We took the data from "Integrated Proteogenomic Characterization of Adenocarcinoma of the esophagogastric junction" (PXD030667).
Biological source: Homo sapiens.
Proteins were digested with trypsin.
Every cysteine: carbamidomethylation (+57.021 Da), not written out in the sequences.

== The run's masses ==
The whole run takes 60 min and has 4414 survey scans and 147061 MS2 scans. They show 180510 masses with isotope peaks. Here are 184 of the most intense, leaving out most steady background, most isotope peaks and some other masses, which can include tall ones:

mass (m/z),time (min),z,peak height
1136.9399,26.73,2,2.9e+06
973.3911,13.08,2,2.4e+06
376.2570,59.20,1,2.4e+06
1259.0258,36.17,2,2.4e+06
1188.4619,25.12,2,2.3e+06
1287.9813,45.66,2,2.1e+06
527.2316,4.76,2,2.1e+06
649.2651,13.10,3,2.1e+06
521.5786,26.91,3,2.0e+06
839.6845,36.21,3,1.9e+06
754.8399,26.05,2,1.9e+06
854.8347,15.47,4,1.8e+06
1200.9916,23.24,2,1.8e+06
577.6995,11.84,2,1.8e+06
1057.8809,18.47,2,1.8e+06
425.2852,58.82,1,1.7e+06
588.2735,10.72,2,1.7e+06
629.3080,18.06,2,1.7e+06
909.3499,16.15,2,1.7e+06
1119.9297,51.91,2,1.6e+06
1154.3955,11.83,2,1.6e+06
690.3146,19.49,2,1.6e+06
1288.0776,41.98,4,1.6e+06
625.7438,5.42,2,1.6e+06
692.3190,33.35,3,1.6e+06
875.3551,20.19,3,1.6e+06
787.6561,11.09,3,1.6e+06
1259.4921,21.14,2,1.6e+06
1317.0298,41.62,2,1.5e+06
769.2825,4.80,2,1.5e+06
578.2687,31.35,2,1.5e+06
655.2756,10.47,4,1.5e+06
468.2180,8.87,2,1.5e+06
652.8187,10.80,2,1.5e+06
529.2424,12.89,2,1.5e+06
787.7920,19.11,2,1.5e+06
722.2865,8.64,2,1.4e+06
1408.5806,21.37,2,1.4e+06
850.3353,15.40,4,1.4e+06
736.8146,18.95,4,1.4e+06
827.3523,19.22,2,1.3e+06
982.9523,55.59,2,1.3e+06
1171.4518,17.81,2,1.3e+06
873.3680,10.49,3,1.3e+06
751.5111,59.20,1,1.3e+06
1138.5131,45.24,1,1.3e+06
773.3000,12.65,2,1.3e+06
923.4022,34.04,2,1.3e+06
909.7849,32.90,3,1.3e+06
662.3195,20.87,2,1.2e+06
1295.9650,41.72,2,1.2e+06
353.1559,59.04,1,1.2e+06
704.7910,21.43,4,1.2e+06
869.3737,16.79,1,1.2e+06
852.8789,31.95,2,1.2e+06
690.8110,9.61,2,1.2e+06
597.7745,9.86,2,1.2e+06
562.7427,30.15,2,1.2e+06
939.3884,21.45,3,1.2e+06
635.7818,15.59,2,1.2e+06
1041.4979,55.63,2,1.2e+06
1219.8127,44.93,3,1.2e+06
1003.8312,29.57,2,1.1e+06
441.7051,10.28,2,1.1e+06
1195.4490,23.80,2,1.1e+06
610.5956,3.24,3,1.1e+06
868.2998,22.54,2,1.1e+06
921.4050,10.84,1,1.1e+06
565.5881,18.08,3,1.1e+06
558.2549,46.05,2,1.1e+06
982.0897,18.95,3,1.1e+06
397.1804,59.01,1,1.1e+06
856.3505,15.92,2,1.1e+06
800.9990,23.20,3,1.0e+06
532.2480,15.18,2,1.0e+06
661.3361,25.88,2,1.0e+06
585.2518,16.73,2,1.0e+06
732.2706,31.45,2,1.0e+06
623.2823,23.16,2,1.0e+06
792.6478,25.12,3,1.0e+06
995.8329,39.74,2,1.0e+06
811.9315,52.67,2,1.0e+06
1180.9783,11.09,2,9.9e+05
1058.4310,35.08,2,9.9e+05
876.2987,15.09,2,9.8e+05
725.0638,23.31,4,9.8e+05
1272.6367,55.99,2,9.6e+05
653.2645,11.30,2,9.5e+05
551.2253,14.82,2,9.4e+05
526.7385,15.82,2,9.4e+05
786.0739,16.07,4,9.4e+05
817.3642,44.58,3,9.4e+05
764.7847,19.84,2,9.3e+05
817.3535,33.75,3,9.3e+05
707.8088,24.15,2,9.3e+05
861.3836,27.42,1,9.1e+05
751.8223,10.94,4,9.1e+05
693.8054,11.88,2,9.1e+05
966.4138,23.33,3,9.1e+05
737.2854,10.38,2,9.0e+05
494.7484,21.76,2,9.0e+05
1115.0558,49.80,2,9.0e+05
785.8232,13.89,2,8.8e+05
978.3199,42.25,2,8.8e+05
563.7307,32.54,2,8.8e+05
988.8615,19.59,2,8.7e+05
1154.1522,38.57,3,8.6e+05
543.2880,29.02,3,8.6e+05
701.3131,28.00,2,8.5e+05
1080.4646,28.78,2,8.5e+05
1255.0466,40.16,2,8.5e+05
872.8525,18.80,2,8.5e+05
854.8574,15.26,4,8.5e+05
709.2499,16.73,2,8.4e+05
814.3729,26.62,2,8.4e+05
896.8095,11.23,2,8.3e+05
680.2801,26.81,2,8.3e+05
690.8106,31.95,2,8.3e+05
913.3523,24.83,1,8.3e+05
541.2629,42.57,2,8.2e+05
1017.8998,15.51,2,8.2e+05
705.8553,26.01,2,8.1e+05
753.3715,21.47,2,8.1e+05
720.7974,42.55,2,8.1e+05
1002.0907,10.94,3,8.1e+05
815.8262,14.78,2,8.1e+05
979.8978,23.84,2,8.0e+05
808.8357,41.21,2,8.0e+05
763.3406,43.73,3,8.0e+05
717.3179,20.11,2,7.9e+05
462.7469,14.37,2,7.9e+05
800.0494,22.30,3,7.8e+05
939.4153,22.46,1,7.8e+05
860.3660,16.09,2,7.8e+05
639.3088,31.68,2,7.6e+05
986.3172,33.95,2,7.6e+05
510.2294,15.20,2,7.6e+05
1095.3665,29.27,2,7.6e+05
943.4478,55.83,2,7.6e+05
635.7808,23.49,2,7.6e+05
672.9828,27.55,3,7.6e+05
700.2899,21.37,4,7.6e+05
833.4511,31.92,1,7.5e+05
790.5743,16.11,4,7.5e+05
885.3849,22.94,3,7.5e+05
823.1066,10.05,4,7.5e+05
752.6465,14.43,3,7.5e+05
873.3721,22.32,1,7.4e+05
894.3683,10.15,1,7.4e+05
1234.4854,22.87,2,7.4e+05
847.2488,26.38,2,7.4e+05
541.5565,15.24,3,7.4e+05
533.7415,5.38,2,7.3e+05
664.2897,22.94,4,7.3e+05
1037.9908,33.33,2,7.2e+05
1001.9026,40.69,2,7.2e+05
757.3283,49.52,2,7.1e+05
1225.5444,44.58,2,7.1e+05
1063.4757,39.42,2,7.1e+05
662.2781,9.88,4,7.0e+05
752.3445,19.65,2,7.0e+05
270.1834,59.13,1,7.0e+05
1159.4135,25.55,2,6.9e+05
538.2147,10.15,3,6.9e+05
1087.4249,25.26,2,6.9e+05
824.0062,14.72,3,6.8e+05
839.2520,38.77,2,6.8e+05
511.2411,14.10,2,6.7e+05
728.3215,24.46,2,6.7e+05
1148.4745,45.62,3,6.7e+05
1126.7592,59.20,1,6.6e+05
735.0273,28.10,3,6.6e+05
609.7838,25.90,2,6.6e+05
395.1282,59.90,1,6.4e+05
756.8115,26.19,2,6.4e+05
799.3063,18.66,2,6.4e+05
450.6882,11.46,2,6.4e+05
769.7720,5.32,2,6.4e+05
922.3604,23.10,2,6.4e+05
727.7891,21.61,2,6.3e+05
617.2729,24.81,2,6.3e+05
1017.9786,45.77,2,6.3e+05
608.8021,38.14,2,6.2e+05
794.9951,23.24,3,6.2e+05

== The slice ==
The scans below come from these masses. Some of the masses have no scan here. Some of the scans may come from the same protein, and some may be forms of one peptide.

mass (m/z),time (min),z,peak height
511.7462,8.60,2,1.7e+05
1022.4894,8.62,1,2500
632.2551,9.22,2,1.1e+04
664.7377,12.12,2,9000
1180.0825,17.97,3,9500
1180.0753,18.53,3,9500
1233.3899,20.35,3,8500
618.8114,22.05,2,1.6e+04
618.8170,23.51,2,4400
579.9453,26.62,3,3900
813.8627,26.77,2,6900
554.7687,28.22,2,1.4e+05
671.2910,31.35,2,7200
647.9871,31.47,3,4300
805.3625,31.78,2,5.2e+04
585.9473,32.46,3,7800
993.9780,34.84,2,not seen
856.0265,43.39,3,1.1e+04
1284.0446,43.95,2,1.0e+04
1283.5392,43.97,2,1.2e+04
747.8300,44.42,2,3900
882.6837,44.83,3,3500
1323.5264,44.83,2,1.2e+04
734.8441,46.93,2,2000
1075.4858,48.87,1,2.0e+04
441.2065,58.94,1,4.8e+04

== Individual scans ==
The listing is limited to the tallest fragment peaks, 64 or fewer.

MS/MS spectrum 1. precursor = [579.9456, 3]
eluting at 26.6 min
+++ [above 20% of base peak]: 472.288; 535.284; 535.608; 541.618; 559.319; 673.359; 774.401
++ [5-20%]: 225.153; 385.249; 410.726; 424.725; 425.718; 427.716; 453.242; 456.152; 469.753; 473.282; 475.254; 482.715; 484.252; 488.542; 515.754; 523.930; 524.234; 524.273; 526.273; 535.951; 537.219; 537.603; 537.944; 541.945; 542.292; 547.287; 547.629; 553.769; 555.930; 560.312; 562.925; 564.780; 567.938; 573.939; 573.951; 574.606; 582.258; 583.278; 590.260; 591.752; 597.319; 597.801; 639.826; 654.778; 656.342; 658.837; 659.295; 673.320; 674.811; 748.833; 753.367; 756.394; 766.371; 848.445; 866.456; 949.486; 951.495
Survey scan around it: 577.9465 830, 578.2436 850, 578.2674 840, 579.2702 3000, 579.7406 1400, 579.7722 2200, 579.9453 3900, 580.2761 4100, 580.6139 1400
Suggested sequence: KLMHSS[+79.9663]SLTNSSIPR (low) / KLMHSSS[+79.9663]LTNSSIPR (very low) / KLMHS[+79.9663]SSLTNSSIPR (very low)
The site of the modification is ambiguous.
Peak assignments (top candidate): 385.249 = y3 | 472.288 = y4 | 559.319 = y5 | 673.359 = y6 | 774.401 = y7 | 748.833 = y13(2+) | 597.319 = b5 | 482.715 = b8(2+) | 590.260 = b10(2+) | 542.292 = y5-NH3 | 656.342 = y6-NH3 | 756.394 = y7-H2O | 674.811 = y12-NH3(2+) | 753.367 = b7-H3PO4 | 866.456 = b8-H3PO4 | 484.252 = b9-H3PO4(2+) | 524.234 = b9-H2O(2+) | 547.287 = precursor-H3PO4(3+) | 573.951 = precursor-H2O(3+)

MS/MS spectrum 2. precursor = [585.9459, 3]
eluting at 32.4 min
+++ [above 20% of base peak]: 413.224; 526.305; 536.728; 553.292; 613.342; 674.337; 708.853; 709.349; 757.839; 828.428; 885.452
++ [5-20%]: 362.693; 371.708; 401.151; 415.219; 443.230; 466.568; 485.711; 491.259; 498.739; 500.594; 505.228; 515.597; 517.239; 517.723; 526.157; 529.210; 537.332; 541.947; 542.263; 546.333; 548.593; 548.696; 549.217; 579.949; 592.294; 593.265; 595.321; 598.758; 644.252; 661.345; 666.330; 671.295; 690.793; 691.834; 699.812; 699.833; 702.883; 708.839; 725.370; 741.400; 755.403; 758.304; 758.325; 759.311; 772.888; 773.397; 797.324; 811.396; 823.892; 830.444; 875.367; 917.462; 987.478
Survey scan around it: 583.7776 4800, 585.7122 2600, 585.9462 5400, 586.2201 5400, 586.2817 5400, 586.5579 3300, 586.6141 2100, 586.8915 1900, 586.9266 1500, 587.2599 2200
Suggested sequence: IKS[+79.9663]FDSLGSQSLHTR (fairly high) / IKSFDS[+79.9663]LGSQSLHTR (very low)
The site of the modification is ambiguous.
Peak assignments (top candidate): 413.224 = y3 | 526.305 = y4 | 613.342 = y5 | 741.400 = y6 | 828.428 = y7 | 885.452 = y8 | 443.230 = y8(2+) | 674.337 = y12(2+) | 757.839 = y13(2+) | 758.304 = b6 | 595.321 = y5-H2O | 362.693 = y6-NH3(2+) | 811.396 = y7-NH3 | 491.259 = y9-NH3(2+) | 592.294 = y11-NH3(2+) | 708.853 = y13-H3PO4(2+) | 772.888 = y14-H3PO4(2+) | 830.444 = b8-H3PO4 | 917.462 = b9-H3PO4 | 553.292 = precursor-H3PO4(3+) | 579.949 = precursor-H2O(3+) | 773.397 = y14-H3PO4(2+) 13C

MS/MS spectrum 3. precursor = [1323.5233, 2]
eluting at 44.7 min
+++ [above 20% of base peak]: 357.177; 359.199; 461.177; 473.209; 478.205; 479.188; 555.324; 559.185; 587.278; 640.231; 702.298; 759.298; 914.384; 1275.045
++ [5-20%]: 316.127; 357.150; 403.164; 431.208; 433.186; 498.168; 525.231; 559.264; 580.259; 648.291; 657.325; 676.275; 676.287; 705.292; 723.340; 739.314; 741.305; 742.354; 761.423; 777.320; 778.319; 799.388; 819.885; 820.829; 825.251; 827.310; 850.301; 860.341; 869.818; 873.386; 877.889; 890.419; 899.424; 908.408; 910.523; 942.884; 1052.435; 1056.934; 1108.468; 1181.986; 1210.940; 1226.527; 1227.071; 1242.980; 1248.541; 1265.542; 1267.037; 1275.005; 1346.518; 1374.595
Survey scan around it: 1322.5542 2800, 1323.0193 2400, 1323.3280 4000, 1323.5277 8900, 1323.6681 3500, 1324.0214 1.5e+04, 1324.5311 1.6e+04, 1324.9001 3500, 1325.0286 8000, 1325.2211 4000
Suggested sequence: EWYQSTIPQS[+79.9663]PS[+79.9663]PAPDDPEEGR (fairly high)
Peak assignments: 587.278 = y5 | 702.298 = y6 | 914.384 = y8 | 1346.518 = y12 | 869.818 = y15(2+) | 316.127 = b2 | 479.188 = b3 | 908.408 = b7 | 1248.541 = y12-H3PO4 | 820.829 = y15-H3PO4(2+) | 461.177 = b3-H2O | 676.275 = b5-H2O | 777.320 = b6-H2O | 478.205 = int WYQ

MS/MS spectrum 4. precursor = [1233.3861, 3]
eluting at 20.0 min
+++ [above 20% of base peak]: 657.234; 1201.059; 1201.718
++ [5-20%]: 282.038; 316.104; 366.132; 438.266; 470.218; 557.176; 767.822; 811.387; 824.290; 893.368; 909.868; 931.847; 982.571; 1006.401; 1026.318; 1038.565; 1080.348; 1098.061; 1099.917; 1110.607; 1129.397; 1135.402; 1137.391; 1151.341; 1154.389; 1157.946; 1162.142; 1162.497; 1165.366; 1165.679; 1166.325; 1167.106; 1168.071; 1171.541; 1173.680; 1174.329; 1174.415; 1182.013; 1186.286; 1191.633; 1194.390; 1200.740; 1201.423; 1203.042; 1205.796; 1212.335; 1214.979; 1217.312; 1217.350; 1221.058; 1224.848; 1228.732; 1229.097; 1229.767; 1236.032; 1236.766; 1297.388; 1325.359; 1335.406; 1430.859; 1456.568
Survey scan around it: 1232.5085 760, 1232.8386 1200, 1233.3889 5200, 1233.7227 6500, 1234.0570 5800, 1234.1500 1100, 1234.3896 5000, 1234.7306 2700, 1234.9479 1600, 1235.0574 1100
Suggested sequence: KEPDDS[+79.9663]RDEDEDEDES[+79.9663]S[+79.9663]EEDS[+79.9663]EDEEPPPK (very low)
Peak assignments: 438.266 = y4 | 811.387 = y7 | 470.218 = b4 | 1026.318 = b16(2+) | 1174.329 = b18(2+) | 1135.402 = b9-NH3 | 1200.740 = precursor-H3PO4(3+)

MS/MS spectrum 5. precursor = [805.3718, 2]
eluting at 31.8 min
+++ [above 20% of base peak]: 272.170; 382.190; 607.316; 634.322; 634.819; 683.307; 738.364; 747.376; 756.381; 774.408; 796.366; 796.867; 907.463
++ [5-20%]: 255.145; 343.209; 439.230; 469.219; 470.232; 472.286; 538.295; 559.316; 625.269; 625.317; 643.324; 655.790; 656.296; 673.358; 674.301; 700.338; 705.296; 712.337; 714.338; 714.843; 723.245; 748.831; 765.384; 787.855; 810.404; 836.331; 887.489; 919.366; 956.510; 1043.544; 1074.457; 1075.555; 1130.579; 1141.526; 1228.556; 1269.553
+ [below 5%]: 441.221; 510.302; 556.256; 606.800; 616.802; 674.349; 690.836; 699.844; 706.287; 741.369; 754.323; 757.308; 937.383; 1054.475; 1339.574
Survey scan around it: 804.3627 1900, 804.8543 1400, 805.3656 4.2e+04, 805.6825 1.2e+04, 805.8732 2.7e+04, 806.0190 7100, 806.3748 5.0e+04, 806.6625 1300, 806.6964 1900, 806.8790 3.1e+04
Suggested sequence: LMHSSS[+79.9663]LTNSSIPR (high)
Peak assignments: 272.170 = y2 | 472.286 = y4 | 559.316 = y5 | 673.358 = y6 | 774.408 = y7 | 887.489 = y8 | 1054.475 = y9 | 1141.526 = y10 | 1228.556 = y11 | 683.307 = y12(2+) | 748.831 = y13(2+) | 382.190 = b3 | 469.219 = b4 | 556.256 = b5 | 723.245 = b6 | 836.331 = b7 | 937.383 = b8 | 255.145 = y2-NH3 | 956.510 = y9-H3PO4 | 1043.544 = y10-H3PO4 | 1130.579 = y11-H3PO4 | 634.322 = y12-H3PO4(2+) | 674.301 = y12-H2O(2+) | 699.844 = y13-H3PO4(2+) | 625.269 = b6-H3PO4 | 738.364 = b7-H3PO4 | 919.366 = b8-H2O | 756.381 = precursor-H3PO4(2+) | 796.366 = precursor-H2O(2+) | 796.867 = precursor-NH3(2+) | 634.819 = y12-H3PO4(2+) 13C

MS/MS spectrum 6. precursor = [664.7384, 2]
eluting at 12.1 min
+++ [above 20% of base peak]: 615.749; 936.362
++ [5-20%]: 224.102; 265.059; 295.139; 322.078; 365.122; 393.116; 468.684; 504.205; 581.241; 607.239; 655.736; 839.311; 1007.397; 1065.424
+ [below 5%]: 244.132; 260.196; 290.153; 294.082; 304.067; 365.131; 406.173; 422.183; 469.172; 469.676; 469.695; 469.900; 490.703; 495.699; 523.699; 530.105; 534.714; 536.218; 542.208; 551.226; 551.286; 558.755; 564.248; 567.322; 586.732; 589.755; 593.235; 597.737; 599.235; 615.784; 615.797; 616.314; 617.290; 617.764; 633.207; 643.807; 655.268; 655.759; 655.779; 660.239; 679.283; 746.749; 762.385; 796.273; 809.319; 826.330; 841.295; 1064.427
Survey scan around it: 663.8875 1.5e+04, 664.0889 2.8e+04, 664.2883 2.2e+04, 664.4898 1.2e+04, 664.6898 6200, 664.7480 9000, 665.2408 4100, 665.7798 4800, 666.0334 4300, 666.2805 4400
Suggested sequence: S[+79.9663]PGAPCQECSR (high)
Peak assignments: 422.183 = y3 | 551.226 = y4 | 679.283 = y5 | 839.311 = y6 | 936.362 = y7 | 468.684 = y7(2+) | 1007.397 = y8 | 504.205 = y8(2+) | 1064.427 = y9 | 581.241 = y10(2+) | 265.059 = b2 | 322.078 = b3 | 393.116 = b4 | 495.699 = y8-NH3(2+) | 224.102 = b3-H3PO4 | 304.067 = b3-H2O | 295.139 = b4-H3PO4 | 809.319 = b8-H3PO4 | 294.082 = a3 | 365.122 = a4 | 615.749 = precursor-H3PO4(2+) | 655.736 = precursor-H2O(2+) | 1065.424 = y9 13C

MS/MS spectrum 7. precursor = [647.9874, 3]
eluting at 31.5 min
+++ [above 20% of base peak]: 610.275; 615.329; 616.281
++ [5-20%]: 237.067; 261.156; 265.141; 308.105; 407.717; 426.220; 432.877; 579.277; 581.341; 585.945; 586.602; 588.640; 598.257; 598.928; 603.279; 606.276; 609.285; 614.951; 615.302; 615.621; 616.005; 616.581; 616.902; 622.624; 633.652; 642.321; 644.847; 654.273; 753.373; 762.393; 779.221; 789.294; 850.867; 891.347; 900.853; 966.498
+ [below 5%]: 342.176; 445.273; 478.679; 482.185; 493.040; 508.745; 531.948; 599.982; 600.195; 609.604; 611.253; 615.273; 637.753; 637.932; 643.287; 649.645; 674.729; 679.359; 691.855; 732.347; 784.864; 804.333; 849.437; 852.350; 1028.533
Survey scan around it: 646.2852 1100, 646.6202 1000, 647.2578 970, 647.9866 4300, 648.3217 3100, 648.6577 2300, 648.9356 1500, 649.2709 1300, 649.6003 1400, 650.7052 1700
Suggested sequence: SGTLKS[+79.9663]PPKGFDTTAINK (medium)
Peak assignments: 261.156 = y2 | 445.273 = y4 | 762.393 = y7 | 966.498 = y9 | 644.847 = y12(2+) | 654.273 = b6 | 784.864 = b15(2+) | 679.359 = y13-H3PO4(2+) | 508.745 = b10-NH3(2+) | 849.437 = b17-H3PO4(2+) | 615.329 = precursor-H3PO4(3+) | 642.321 = precursor-NH3(3+)

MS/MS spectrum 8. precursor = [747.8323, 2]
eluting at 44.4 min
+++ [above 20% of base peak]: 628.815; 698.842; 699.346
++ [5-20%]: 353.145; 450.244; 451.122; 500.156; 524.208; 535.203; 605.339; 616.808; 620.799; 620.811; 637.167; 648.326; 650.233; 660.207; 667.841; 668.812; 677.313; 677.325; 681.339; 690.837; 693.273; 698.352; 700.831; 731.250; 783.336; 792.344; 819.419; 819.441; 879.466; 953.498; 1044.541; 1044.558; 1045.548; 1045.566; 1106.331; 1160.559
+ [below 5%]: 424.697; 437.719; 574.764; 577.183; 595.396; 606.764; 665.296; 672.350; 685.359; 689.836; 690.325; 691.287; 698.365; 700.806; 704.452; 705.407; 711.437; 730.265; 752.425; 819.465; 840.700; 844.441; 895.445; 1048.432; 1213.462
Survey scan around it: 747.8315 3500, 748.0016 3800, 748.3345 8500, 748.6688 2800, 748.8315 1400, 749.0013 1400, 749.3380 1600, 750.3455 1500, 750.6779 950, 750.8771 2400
Suggested sequence: AS[+79.9663]PDPQDVRPSVF (high)
Peak assignments: 605.339 = y5 | 819.441 = y7 | 1044.541 = y9 | 628.815 = y11(2+) | 451.122 = b4 | 665.296 = b12(2+) | 353.145 = b4-H3PO4 | 693.273 = b7-H3PO4 | 792.344 = b8-H3PO4 | 698.842 = precursor-H3PO4(2+) | 699.346 = precursor-H3PO4(2+) 13C | 1045.548 = y9 13C

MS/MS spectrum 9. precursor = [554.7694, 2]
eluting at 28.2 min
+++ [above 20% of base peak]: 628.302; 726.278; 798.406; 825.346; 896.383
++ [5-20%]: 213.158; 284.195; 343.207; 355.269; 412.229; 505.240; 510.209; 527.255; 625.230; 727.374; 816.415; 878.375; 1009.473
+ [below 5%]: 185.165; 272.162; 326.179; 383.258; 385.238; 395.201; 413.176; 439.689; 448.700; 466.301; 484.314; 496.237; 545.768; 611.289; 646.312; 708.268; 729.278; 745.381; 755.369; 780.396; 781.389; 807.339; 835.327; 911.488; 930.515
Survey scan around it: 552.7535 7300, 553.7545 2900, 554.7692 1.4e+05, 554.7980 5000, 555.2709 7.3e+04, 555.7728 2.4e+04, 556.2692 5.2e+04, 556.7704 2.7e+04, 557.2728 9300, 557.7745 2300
Suggested sequence: VLAVTDS[+79.9663]PAR (high)
Peak assignments: 343.207 = y3 | 510.209 = y4 | 625.230 = y5 | 726.278 = y6 | 825.346 = y7 | 413.176 = y7(2+) | 896.383 = y8 | 448.700 = y8(2+) | 1009.473 = y9 | 505.240 = y9(2+) | 213.158 = b2 | 284.195 = b3 | 383.258 = b4 | 484.314 = b5 | 326.179 = y3-NH3 | 412.229 = y4-H3PO4 | 527.255 = y5-H3PO4 | 628.302 = y6-H3PO4 | 708.268 = y6-H2O | 727.374 = y7-H3PO4 | 807.339 = y7-H2O | 798.406 = y8-H3PO4 | 878.375 = y8-H2O | 439.689 = y8-H2O(2+) | 911.488 = y9-H3PO4 | 496.237 = y9-H2O(2+) | 466.301 = b5-H2O | 185.165 = a2 | 355.269 = a4 | 545.768 = precursor-H2O(2+) | 272.162 = int AVT

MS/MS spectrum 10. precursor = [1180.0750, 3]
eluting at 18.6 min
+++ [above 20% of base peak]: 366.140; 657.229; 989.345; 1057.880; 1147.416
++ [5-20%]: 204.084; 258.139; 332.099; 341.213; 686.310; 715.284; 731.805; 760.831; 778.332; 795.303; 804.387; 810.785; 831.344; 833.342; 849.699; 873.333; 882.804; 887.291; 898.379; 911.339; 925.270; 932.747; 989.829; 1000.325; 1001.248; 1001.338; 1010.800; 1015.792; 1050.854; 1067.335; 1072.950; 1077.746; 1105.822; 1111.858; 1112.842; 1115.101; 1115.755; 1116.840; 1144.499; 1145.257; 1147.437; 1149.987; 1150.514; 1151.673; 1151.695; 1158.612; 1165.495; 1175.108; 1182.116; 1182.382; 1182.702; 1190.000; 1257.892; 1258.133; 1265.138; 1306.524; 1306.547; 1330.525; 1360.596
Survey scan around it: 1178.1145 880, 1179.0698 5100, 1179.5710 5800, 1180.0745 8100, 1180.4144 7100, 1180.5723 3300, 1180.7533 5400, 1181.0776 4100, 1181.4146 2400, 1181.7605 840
Suggested sequence: KEPDDSRDEDEDEDES[+79.9663]S[+79.9663]EEDSEDEEPPPK (very low) / KEPDDSRDEDEDEDESS[+79.9663]EEDS[+79.9663]EDEEPPPK (very low) / KEPDDSRDEDEDEDES[+79.9663]SEEDS[+79.9663]EDEEPPPK (very low) / KEPDDS[+79.9663]RDEDEDEDES[+79.9663]SEEDSEDEEPPPK (very low)
The site of the modification is ambiguous.
Peak assignments (top candidate): 341.213 = y3 | 989.829 = y16(2+) | 1111.858 = y18(2+) | 1147.416 = precursor-H3PO4(3+)

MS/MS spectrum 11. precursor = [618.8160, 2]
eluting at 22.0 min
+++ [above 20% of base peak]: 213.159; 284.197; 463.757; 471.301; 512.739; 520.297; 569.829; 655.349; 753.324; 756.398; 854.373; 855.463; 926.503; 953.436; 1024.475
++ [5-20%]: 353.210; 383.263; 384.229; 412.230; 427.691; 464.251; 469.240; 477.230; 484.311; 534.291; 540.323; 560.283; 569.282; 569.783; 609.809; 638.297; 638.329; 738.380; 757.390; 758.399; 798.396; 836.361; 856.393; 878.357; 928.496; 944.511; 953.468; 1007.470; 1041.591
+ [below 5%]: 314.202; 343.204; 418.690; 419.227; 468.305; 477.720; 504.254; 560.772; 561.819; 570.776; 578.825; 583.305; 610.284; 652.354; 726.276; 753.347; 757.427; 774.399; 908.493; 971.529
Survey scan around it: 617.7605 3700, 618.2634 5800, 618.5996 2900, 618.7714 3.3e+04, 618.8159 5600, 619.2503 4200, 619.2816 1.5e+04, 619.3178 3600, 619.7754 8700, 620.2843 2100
Compared with scan 9, this peptide measures about 128.09 Da heavier. Recurring here: that scan's b2, b3, b4 and b5. Shifted by that mass: scan 9's y3 to 471.301 (y4 here), y4 to 638.297 (y5 here), y5 to 753.324 (y6 here), y6 to 854.373 (y7 here), y7 to 953.436 (y8 here).
Suggested sequence: VLAVTDS[+79.9663]PARK (high)
Peak assignments: 471.301 = y4 | 638.297 = y5 | 753.324 = y6 | 854.373 = y7 | 427.691 = y7(2+) | 953.436 = y8 | 477.230 = y8(2+) | 1024.475 = y9 | 512.739 = y9(2+) | 569.282 = y10(2+) | 213.159 = b2 | 284.197 = b3 | 383.263 = b4 | 484.311 = b5 | 540.323 = y5-H3PO4 | 655.349 = y6-H3PO4 | 756.398 = y7-H3PO4 | 836.361 = y7-H2O | 418.690 = y7-H2O(2+) | 855.463 = y8-H3PO4 | 926.503 = y9-H3PO4 | 463.757 = y9-H3PO4(2+) | 520.297 = y10-H3PO4(2+) | 560.283 = y10-H2O(2+) | 560.772 = y10-NH3(2+) | 569.829 = precursor-H3PO4(2+) | 609.809 = precursor-H2O(2+) | 569.783 = y10(2+) 13C

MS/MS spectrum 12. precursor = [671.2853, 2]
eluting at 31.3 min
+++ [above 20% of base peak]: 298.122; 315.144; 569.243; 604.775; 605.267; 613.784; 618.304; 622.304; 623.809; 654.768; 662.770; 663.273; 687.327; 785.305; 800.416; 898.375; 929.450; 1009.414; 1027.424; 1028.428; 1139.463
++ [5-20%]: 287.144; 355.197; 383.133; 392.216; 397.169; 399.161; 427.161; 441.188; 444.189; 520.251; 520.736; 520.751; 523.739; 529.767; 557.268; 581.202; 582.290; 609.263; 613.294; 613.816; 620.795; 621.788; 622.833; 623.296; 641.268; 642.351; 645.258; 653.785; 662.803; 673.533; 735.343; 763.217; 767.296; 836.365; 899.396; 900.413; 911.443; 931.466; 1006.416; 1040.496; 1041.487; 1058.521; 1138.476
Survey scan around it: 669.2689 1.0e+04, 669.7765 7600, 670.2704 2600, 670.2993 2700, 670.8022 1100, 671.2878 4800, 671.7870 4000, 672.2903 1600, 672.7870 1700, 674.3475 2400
Suggested sequence: WQELS[+79.9663]PETSGK (high)
Peak assignments: 392.216 = y4 | 618.304 = y6 | 785.305 = y7 | 898.375 = y8 | 1027.424 = y9 | 315.144 = b2 | 444.189 = b3 | 557.268 = b4 | 687.327 = y7-H3PO4 | 767.296 = y7-H2O | 800.416 = y8-H3PO4 | 441.188 = y8-NH3(2+) | 929.450 = y9-H3PO4 | 1009.414 = y9-H2O | 1138.476 = y10-NH3 | 569.243 = y10-H2O(2+) | 298.122 = b2-NH3 | 427.161 = b3-NH3 | 287.144 = a2 | 622.304 = precursor-H3PO4(2+) | 662.770 = precursor-NH3(2+) | 663.273 = precursor-NH3(2+) 13C

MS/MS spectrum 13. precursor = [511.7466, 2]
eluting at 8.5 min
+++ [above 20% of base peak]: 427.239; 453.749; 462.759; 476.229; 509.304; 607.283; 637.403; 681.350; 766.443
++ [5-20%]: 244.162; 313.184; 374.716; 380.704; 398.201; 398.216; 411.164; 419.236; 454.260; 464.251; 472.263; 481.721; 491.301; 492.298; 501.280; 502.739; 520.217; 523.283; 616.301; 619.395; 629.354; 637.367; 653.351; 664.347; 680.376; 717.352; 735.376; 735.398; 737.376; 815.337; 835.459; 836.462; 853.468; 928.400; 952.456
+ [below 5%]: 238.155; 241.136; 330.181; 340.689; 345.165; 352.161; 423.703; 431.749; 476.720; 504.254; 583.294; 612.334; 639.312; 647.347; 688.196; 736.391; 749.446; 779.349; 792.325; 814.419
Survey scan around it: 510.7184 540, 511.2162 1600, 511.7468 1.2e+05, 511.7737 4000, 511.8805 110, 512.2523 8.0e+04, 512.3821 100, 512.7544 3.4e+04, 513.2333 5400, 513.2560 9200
Suggested sequence: ASEKPVS[+79.9663]PK (high)
Peak assignments: 244.162 = y2 | 411.164 = y3 | 607.283 = y5 | 735.376 = y6 | 476.229 = y8(2+) | 612.334 = b6 | 313.184 = y3-H3PO4 | 509.304 = y5-H3PO4 | 637.403 = y6-H3PO4 | 766.443 = y7-H3PO4 | 853.468 = y8-H3PO4 | 427.239 = y8-H3PO4(2+) | 398.201 = b4-H2O | 681.350 = b7-H3PO4 | 462.759 = precursor-H3PO4(2+) | 502.739 = precursor-H2O(2+)

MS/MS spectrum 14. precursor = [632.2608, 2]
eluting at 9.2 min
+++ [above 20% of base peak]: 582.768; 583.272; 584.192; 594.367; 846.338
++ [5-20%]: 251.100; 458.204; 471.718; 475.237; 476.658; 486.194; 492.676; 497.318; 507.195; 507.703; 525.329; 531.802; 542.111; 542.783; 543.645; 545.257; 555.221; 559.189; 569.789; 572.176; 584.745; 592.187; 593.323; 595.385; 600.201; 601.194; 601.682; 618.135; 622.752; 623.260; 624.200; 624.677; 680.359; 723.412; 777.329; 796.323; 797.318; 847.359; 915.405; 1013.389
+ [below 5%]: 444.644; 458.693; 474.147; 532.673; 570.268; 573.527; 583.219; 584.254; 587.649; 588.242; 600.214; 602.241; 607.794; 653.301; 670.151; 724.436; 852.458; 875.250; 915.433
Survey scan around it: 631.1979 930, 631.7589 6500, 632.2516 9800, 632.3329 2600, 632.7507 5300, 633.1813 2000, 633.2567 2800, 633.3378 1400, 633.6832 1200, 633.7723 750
Suggested sequence: S[+79.9663]EDEEPPPKR (medium)
Peak assignments: 497.318 = y4 | 594.367 = y5 | 723.412 = y6 | 852.458 = y7 | 670.151 = b5 | 475.237 = y8-H2O(2+) | 572.176 = b5-H3PO4 | 583.272 = precursor-H3PO4(2+) | 623.260 = precursor-H2O(2+)

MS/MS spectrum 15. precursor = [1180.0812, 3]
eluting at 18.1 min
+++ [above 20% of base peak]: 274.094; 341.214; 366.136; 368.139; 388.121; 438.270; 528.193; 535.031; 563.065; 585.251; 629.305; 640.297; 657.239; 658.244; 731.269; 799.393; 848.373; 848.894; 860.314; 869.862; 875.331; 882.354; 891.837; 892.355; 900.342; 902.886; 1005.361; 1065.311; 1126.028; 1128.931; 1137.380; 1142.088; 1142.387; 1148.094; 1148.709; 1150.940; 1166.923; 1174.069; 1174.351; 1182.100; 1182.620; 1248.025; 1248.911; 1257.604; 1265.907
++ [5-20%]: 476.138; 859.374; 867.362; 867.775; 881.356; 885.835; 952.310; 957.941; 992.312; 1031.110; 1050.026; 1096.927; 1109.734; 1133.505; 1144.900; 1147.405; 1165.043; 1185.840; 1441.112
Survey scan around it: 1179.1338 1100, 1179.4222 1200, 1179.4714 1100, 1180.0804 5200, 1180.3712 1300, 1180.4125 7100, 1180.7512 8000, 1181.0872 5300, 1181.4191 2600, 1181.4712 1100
Suggested sequence: KEPDDSRDEDEDEDESS[+79.9663]EEDS[+79.9663]EDEEPPPK (very low) / KEPDDSRDEDEDEDES[+79.9663]S[+79.9663]EEDSEDEEPPPK (very low) / KEPDDSRDEDEDEDES[+79.9663]SEEDS[+79.9663]EDEEPPPK (very low) / KEPDDS[+79.9663]RDEDEDEDES[+79.9663]SEEDSEDEEPPPK (very low)
The site of the modification is ambiguous.
Peak assignments (top candidate): 341.214 = y3 | 438.270 = y4 | 867.775 = y14(2+) | 1137.380 = y28(3+) | 585.251 = b5 | 1005.361 = y17-H3PO4(2+) | 1147.405 = precursor-H3PO4(3+) | 1174.069 = precursor-H2O(3+)

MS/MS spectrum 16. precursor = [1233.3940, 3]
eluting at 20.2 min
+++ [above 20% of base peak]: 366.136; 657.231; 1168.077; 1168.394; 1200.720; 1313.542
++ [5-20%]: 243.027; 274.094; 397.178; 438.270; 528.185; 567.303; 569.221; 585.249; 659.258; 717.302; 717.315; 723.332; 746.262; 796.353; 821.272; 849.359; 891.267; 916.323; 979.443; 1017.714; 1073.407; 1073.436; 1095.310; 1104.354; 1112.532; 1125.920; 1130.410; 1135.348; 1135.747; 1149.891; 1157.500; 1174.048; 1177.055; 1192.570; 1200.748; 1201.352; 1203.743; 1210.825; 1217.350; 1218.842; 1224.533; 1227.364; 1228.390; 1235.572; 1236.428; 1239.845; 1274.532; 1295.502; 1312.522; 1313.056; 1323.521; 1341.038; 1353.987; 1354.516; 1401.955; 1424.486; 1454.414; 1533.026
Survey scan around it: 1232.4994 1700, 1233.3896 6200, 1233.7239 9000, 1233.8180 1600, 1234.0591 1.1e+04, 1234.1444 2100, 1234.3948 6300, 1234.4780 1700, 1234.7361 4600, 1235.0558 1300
Suggested sequence: unidentified

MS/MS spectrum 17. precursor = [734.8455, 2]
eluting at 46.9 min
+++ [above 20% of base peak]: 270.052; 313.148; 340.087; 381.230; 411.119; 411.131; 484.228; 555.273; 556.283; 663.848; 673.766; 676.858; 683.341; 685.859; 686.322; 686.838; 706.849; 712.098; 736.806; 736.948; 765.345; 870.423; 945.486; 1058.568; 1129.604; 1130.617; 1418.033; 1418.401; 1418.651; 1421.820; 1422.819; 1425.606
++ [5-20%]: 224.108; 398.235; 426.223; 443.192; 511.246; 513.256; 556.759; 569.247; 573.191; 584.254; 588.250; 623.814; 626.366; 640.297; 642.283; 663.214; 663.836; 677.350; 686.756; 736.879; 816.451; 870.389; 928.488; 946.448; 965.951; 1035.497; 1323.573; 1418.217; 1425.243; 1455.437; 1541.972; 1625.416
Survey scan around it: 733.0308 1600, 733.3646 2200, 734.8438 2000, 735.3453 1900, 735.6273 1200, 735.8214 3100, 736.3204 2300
Suggested sequence: S[+79.9663]TAALEEDAQILK (medium) / ST[+79.9663]AALEEDAQILK (very low)
The site of the modification is ambiguous.
Peak assignments (top candidate): 816.451 = y7 | 945.486 = y8 | 1058.568 = y9 | 1129.604 = y10 | 340.087 = b3 | 411.131 = b4 | 313.148 = b4-H3PO4 | 555.273 = b6-H3PO4 | 870.389 = b9-H3PO4 | 685.859 = precursor-H3PO4(2+) | 1130.617 = y10 13C

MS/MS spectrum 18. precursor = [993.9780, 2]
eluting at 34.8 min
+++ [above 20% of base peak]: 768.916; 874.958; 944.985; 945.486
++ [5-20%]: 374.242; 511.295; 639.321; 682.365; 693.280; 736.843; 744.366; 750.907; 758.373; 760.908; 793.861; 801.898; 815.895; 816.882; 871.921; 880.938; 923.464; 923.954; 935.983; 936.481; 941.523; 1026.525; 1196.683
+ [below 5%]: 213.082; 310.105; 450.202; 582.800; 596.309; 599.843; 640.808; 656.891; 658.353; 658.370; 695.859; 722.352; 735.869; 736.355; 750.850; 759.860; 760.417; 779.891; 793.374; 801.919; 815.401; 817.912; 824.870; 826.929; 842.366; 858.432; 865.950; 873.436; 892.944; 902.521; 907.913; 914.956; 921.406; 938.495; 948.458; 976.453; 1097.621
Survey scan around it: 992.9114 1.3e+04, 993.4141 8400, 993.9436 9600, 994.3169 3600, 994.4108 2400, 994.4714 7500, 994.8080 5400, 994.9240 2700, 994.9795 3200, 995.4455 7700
Suggested sequence: AS[+79.9663]PDPQDVRPSVFHNIK (high)
Peak assignments: 374.242 = y3 | 511.295 = y4 | 658.370 = y5 | 941.523 = y8 | 1097.621 = y9 | 1196.683 = y10 | 768.916 = y13(2+) | 874.958 = y15(2+) | 760.417 = y13-NH3(2+) | 817.912 = y14-NH3(2+) | 865.950 = y15-H2O(2+) | 450.202 = b5-H3PO4 | 693.280 = b7-H3PO4 | 948.458 = b9-H3PO4 | 758.373 = b14-H3PO4(2+) | 815.401 = b15-H3PO4(2+) | 871.921 = b16-H3PO4(2+) | 944.985 = precursor-H3PO4(2+) | 945.486 = precursor-H3PO4(2+) 13C

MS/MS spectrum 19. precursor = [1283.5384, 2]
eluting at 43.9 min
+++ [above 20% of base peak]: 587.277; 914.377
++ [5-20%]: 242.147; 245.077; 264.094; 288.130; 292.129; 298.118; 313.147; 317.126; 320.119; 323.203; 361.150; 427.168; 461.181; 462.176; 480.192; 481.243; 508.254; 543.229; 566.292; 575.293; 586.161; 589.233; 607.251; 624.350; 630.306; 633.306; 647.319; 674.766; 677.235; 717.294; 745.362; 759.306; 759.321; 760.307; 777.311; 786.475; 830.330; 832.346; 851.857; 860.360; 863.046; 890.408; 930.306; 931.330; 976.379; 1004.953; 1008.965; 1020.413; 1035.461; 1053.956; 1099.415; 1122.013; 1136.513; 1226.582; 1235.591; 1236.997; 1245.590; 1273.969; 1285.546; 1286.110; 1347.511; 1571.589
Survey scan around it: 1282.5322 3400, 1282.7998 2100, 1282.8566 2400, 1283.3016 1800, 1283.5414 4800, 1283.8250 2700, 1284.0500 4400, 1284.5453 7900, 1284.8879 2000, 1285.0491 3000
Suggested sequence: EWYQSTIPQS[+79.9663]PSPAPDDPEEGR (very low) / EWYQSTIPQSPS[+79.9663]PAPDDPEEGR (very low)
The site of the modification is ambiguous.
Peak assignments (top candidate): 587.277 = y5 | 914.377 = y8 | 717.294 = y13(2+) | 607.251 = b4 | 1035.461 = y19-H2O(2+) | 298.118 = b2-H2O | 461.181 = b3-H2O | 589.233 = b4-H2O | 777.311 = b6-H2O | 890.408 = b7-H2O | 288.130 = a2

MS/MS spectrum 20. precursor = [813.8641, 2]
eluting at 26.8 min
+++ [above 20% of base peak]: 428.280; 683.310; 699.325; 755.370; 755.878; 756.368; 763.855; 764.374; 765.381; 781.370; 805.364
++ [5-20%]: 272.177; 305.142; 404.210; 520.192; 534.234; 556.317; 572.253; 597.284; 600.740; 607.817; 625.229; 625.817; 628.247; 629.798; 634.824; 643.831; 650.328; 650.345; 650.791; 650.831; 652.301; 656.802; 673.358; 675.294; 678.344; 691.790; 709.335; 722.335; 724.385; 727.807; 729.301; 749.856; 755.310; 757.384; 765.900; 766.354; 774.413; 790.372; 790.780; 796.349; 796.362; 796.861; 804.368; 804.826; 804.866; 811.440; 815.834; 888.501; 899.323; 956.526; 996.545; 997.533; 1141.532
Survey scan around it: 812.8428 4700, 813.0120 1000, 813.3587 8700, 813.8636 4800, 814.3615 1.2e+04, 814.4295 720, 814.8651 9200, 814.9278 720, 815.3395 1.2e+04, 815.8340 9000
Suggested sequence: LM[+15.9949]HSSS[+79.9663]LTNSSIPR via the M+1 peak (low) / LM[+15.9949]HSS[+79.9663]SLTNSSIPR via the M+1 peak (very low)
The site of the modification is ambiguous.
Peak assignments (top candidate): 673.358 = y6 | 774.413 = y7 | 1141.532 = y10 | 683.310 = y12(2+) | 572.253 = b5 | 757.384 = y7-NH3 | 956.526 = y9-H3PO4 | 764.374 = precursor-H3PO4(2+) | 781.370 = precursor-CH4SO(2+) | 804.368 = precursor-H2O(2+) | 804.866 = precursor-NH3(2+) | 805.364 = precursor-NH3(2+) 13C

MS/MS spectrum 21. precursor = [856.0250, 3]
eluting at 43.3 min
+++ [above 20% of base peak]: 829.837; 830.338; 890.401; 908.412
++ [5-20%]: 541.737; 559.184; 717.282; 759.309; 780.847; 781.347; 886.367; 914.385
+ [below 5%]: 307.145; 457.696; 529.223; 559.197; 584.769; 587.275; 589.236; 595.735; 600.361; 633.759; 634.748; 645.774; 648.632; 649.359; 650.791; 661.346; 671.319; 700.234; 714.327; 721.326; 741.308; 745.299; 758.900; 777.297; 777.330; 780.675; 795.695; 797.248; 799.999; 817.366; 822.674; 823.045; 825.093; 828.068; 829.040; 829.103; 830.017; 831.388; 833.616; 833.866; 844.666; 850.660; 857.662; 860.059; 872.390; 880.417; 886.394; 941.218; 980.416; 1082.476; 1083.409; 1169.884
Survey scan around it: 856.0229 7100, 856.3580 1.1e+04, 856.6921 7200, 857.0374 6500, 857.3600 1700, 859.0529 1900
Compared with scan 3, this peptide measures about 79.98 Da lighter. Recurring here: that scan's b7, y5 and y8. Moved by the same mass, divided by the ion's charge: scan 3's y15(2+) to 829.837.
Suggested sequence: EWYQSTIPQS[+79.9663]PSPAPDDPEEGR (low) / EWYQSTIPQSPS[+79.9663]PAPDDPEEGR (very low)
The site of the modification is ambiguous.
Peak assignments (top candidate): 587.275 = y5 | 914.385 = y8 | 457.696 = y8(2+) | 1082.476 = y10 | 541.737 = y10(2+) | 717.282 = y13(2+) | 829.837 = y15(2+) | 886.367 = y16(2+) | 980.416 = y18(2+) | 908.412 = b7 | 780.847 = y15-H3PO4(2+) | 589.236 = b4-H2O | 777.330 = b6-H2O | 890.401 = b7-H2O | 880.417 = a7 | 781.347 = y15-H3PO4(2+) 13C | 830.338 = y15(2+) 13C

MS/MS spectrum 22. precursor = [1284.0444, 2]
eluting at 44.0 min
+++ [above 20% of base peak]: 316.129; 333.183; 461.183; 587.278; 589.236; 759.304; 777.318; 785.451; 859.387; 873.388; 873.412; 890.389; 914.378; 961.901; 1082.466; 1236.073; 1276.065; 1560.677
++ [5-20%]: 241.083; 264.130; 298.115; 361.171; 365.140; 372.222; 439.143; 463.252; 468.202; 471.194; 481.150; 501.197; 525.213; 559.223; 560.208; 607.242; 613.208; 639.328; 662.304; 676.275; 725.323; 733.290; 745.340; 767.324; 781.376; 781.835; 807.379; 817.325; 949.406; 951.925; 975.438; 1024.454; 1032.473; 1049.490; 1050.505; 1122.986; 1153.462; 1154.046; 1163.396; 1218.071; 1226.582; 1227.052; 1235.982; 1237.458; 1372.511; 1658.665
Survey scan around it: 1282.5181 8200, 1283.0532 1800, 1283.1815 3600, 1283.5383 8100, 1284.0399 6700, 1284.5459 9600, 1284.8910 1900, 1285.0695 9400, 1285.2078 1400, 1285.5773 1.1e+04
Suggested sequence: EWYQSTIPQSPS[+79.9663]PAPDDPEEGR via the M+1 peak (low) / EWYQSTIPQS[+79.9663]PSPAPDDPEEGR via the M+1 peak (low)
The site of the modification is ambiguous.
Peak assignments (top candidate): 587.278 = y5 | 817.325 = y7 | 914.378 = y8 | 1082.466 = y10 | 1658.665 = y15 | 316.129 = b2 | 607.242 = b4 | 1560.677 = y15-H3PO4 | 298.115 = b2-H2O | 461.183 = b3-H2O | 589.236 = b4-H2O | 676.275 = b5-H2O | 777.318 = b6-H2O | 890.389 = b7-H2O

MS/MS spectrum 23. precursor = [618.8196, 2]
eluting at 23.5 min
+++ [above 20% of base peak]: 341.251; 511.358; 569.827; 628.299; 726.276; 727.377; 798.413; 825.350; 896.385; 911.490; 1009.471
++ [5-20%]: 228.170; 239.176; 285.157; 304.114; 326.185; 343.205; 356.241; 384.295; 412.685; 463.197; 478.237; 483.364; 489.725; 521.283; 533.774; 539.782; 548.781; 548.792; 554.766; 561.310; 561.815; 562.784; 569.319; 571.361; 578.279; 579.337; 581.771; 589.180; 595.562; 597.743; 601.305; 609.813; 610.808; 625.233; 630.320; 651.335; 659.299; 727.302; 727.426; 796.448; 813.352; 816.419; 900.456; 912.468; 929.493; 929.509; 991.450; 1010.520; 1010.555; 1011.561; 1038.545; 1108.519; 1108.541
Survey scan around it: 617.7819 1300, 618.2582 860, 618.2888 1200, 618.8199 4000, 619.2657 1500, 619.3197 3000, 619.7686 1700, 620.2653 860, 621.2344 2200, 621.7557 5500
Compared with scan 9, this peptide measures about 128.10 Da heavier. Recurring here: that scan's y3, y5, y6, y7, y8 and y9. Moved by the same mass: that scan's b2 to 341.251 (b3 here), b4 to 511.358 (b5 here).
Suggested sequence: KVLAVTDS[+79.9663]PAR (high)
Peak assignments: 343.205 = y3 | 625.233 = y5 | 726.276 = y6 | 825.350 = y7 | 896.385 = y8 | 1009.471 = y9 | 1108.541 = y10 | 554.766 = y10(2+) | 228.170 = b2 | 341.251 = b3 | 511.358 = b5 | 727.426 = b7 | 326.185 = y3-NH3 | 304.114 = y5-H2O(2+) | 628.299 = y6-H3PO4 | 727.377 = y7-H3PO4 | 798.413 = y8-H3PO4 | 911.490 = y9-H3PO4 | 991.450 = y9-H2O | 1010.555 = y10-H3PO4 | 796.448 = b8-H3PO4 | 483.364 = a5 | 569.827 = precursor-H3PO4(2+) | 609.813 = precursor-H2O(2+)

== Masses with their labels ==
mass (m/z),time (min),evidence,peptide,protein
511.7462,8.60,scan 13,ASEKPVS[+79.9663]PK,ARHGEF7
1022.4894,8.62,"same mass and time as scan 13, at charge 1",ASEKPVS[+79.9663]PK,ARHGEF7
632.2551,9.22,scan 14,S[+79.9663]EDEEPPPKR (uncertain),"HP1BP3, if the peptide is right"
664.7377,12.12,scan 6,S[+79.9663]PGAPCQECSR,RNF216
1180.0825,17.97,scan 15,KEPDDSRDEDEDEDESS[+79.9663]EEDS[+79.9663]EDEEPPPK (only a guess),"HP1BP3, if the peptide is right"
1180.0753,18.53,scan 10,KEPDDSRDEDEDEDES[+79.9663]S[+79.9663]EEDSEDEEPPPK (only a guess),"HP1BP3, if the peptide is right"
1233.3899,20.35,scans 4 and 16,KEPDDS[+79.9663]RDEDEDEDES[+79.9663]S[+79.9663]EEDS[+79.9663]EDEEPPPK (only a guess),"HP1BP3, if the peptide is right"
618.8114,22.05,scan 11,VLAVTDS[+79.9663]PARK,SLCO2B1
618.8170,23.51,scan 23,KVLAVTDS[+79.9663]PAR,SLCO2B1
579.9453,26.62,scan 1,KLMHSS[+79.9663]SLTNSSIPR (site uncertain),PDE4D
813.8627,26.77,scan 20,LM[+15.9949]HSSS[+79.9663]LTNSSIPR via the M+1 peak (uncertain),"PDE4D, if the peptide is right"
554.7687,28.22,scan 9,VLAVTDS[+79.9663]PAR,SLCO2B1
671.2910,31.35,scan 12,WQELS[+79.9663]PETSGK,RNF216
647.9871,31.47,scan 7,SGTLKS[+79.9663]PPKGFDTTAINK (uncertain),"ARHGEF7, if the peptide is right"
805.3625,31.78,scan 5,LMHSSS[+79.9663]LTNSSIPR,PDE4D
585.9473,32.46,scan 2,IKS[+79.9663]FDSLGSQSLHTR (site uncertain),ARHGEF7
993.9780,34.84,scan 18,AS[+79.9663]PDPQDVRPSVFHNIK,SLCO2B1
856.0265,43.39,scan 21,EWYQSTIPQS[+79.9663]PSPAPDDPEEGR (site uncertain),PDE4D
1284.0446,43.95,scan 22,EWYQSTIPQSPS[+79.9663]PAPDDPEEGR via the M+1 peak (site uncertain),PDE4D
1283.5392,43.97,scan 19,EWYQSTIPQS[+79.9663]PSPAPDDPEEGR (only a guess),"PDE4D, if the peptide is right"
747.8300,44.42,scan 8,AS[+79.9663]PDPQDVRPSVF,SLCO2B1
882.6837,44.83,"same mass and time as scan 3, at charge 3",EWYQSTIPQS[+79.9663]PS[+79.9663]PAPDDPEEGR,PDE4D
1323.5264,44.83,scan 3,EWYQSTIPQS[+79.9663]PS[+79.9663]PAPDDPEEGR,PDE4D
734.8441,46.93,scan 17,S[+79.9663]TAALEEDAQILK (site uncertain),ARHGEF7 (or a close relative)
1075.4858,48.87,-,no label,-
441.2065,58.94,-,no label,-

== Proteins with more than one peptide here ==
- Scans 1, 3, 5, 21 and 22: 3 peptides of 3',5'-cyclic-AMP phosphodiesterase 4D (PDE4D, Q08499). These scans cover residues 369-383 and 706-727 of its 809 residues. Scans 19 and 20 may belong here too.
- Scans 2, 13 and 17: 3 peptides of Rho guanine nucleotide exchange factor 7 (ARHGEF7, Q14155). These scans cover residues 151-165, 243-251 and 703-715 of its 803 residues. 1 of the peptides could also come from a close relative. Scan 7 may belong here too.
- Scans 6 and 12: 2 peptides of E3 ubiquitin-protein ligase RNF216 (RNF216, Q9NWF9). These scans cover residues 415-425 and 719-729 of its 866 residues.
- Scans 8, 9, 11, 18 and 23: 5 peptides of Solute carrier organic anion transporter family member 2B1 (SLCO2B1, O94956). These scans cover residues 33-49 and 313-324 of its 709 residues.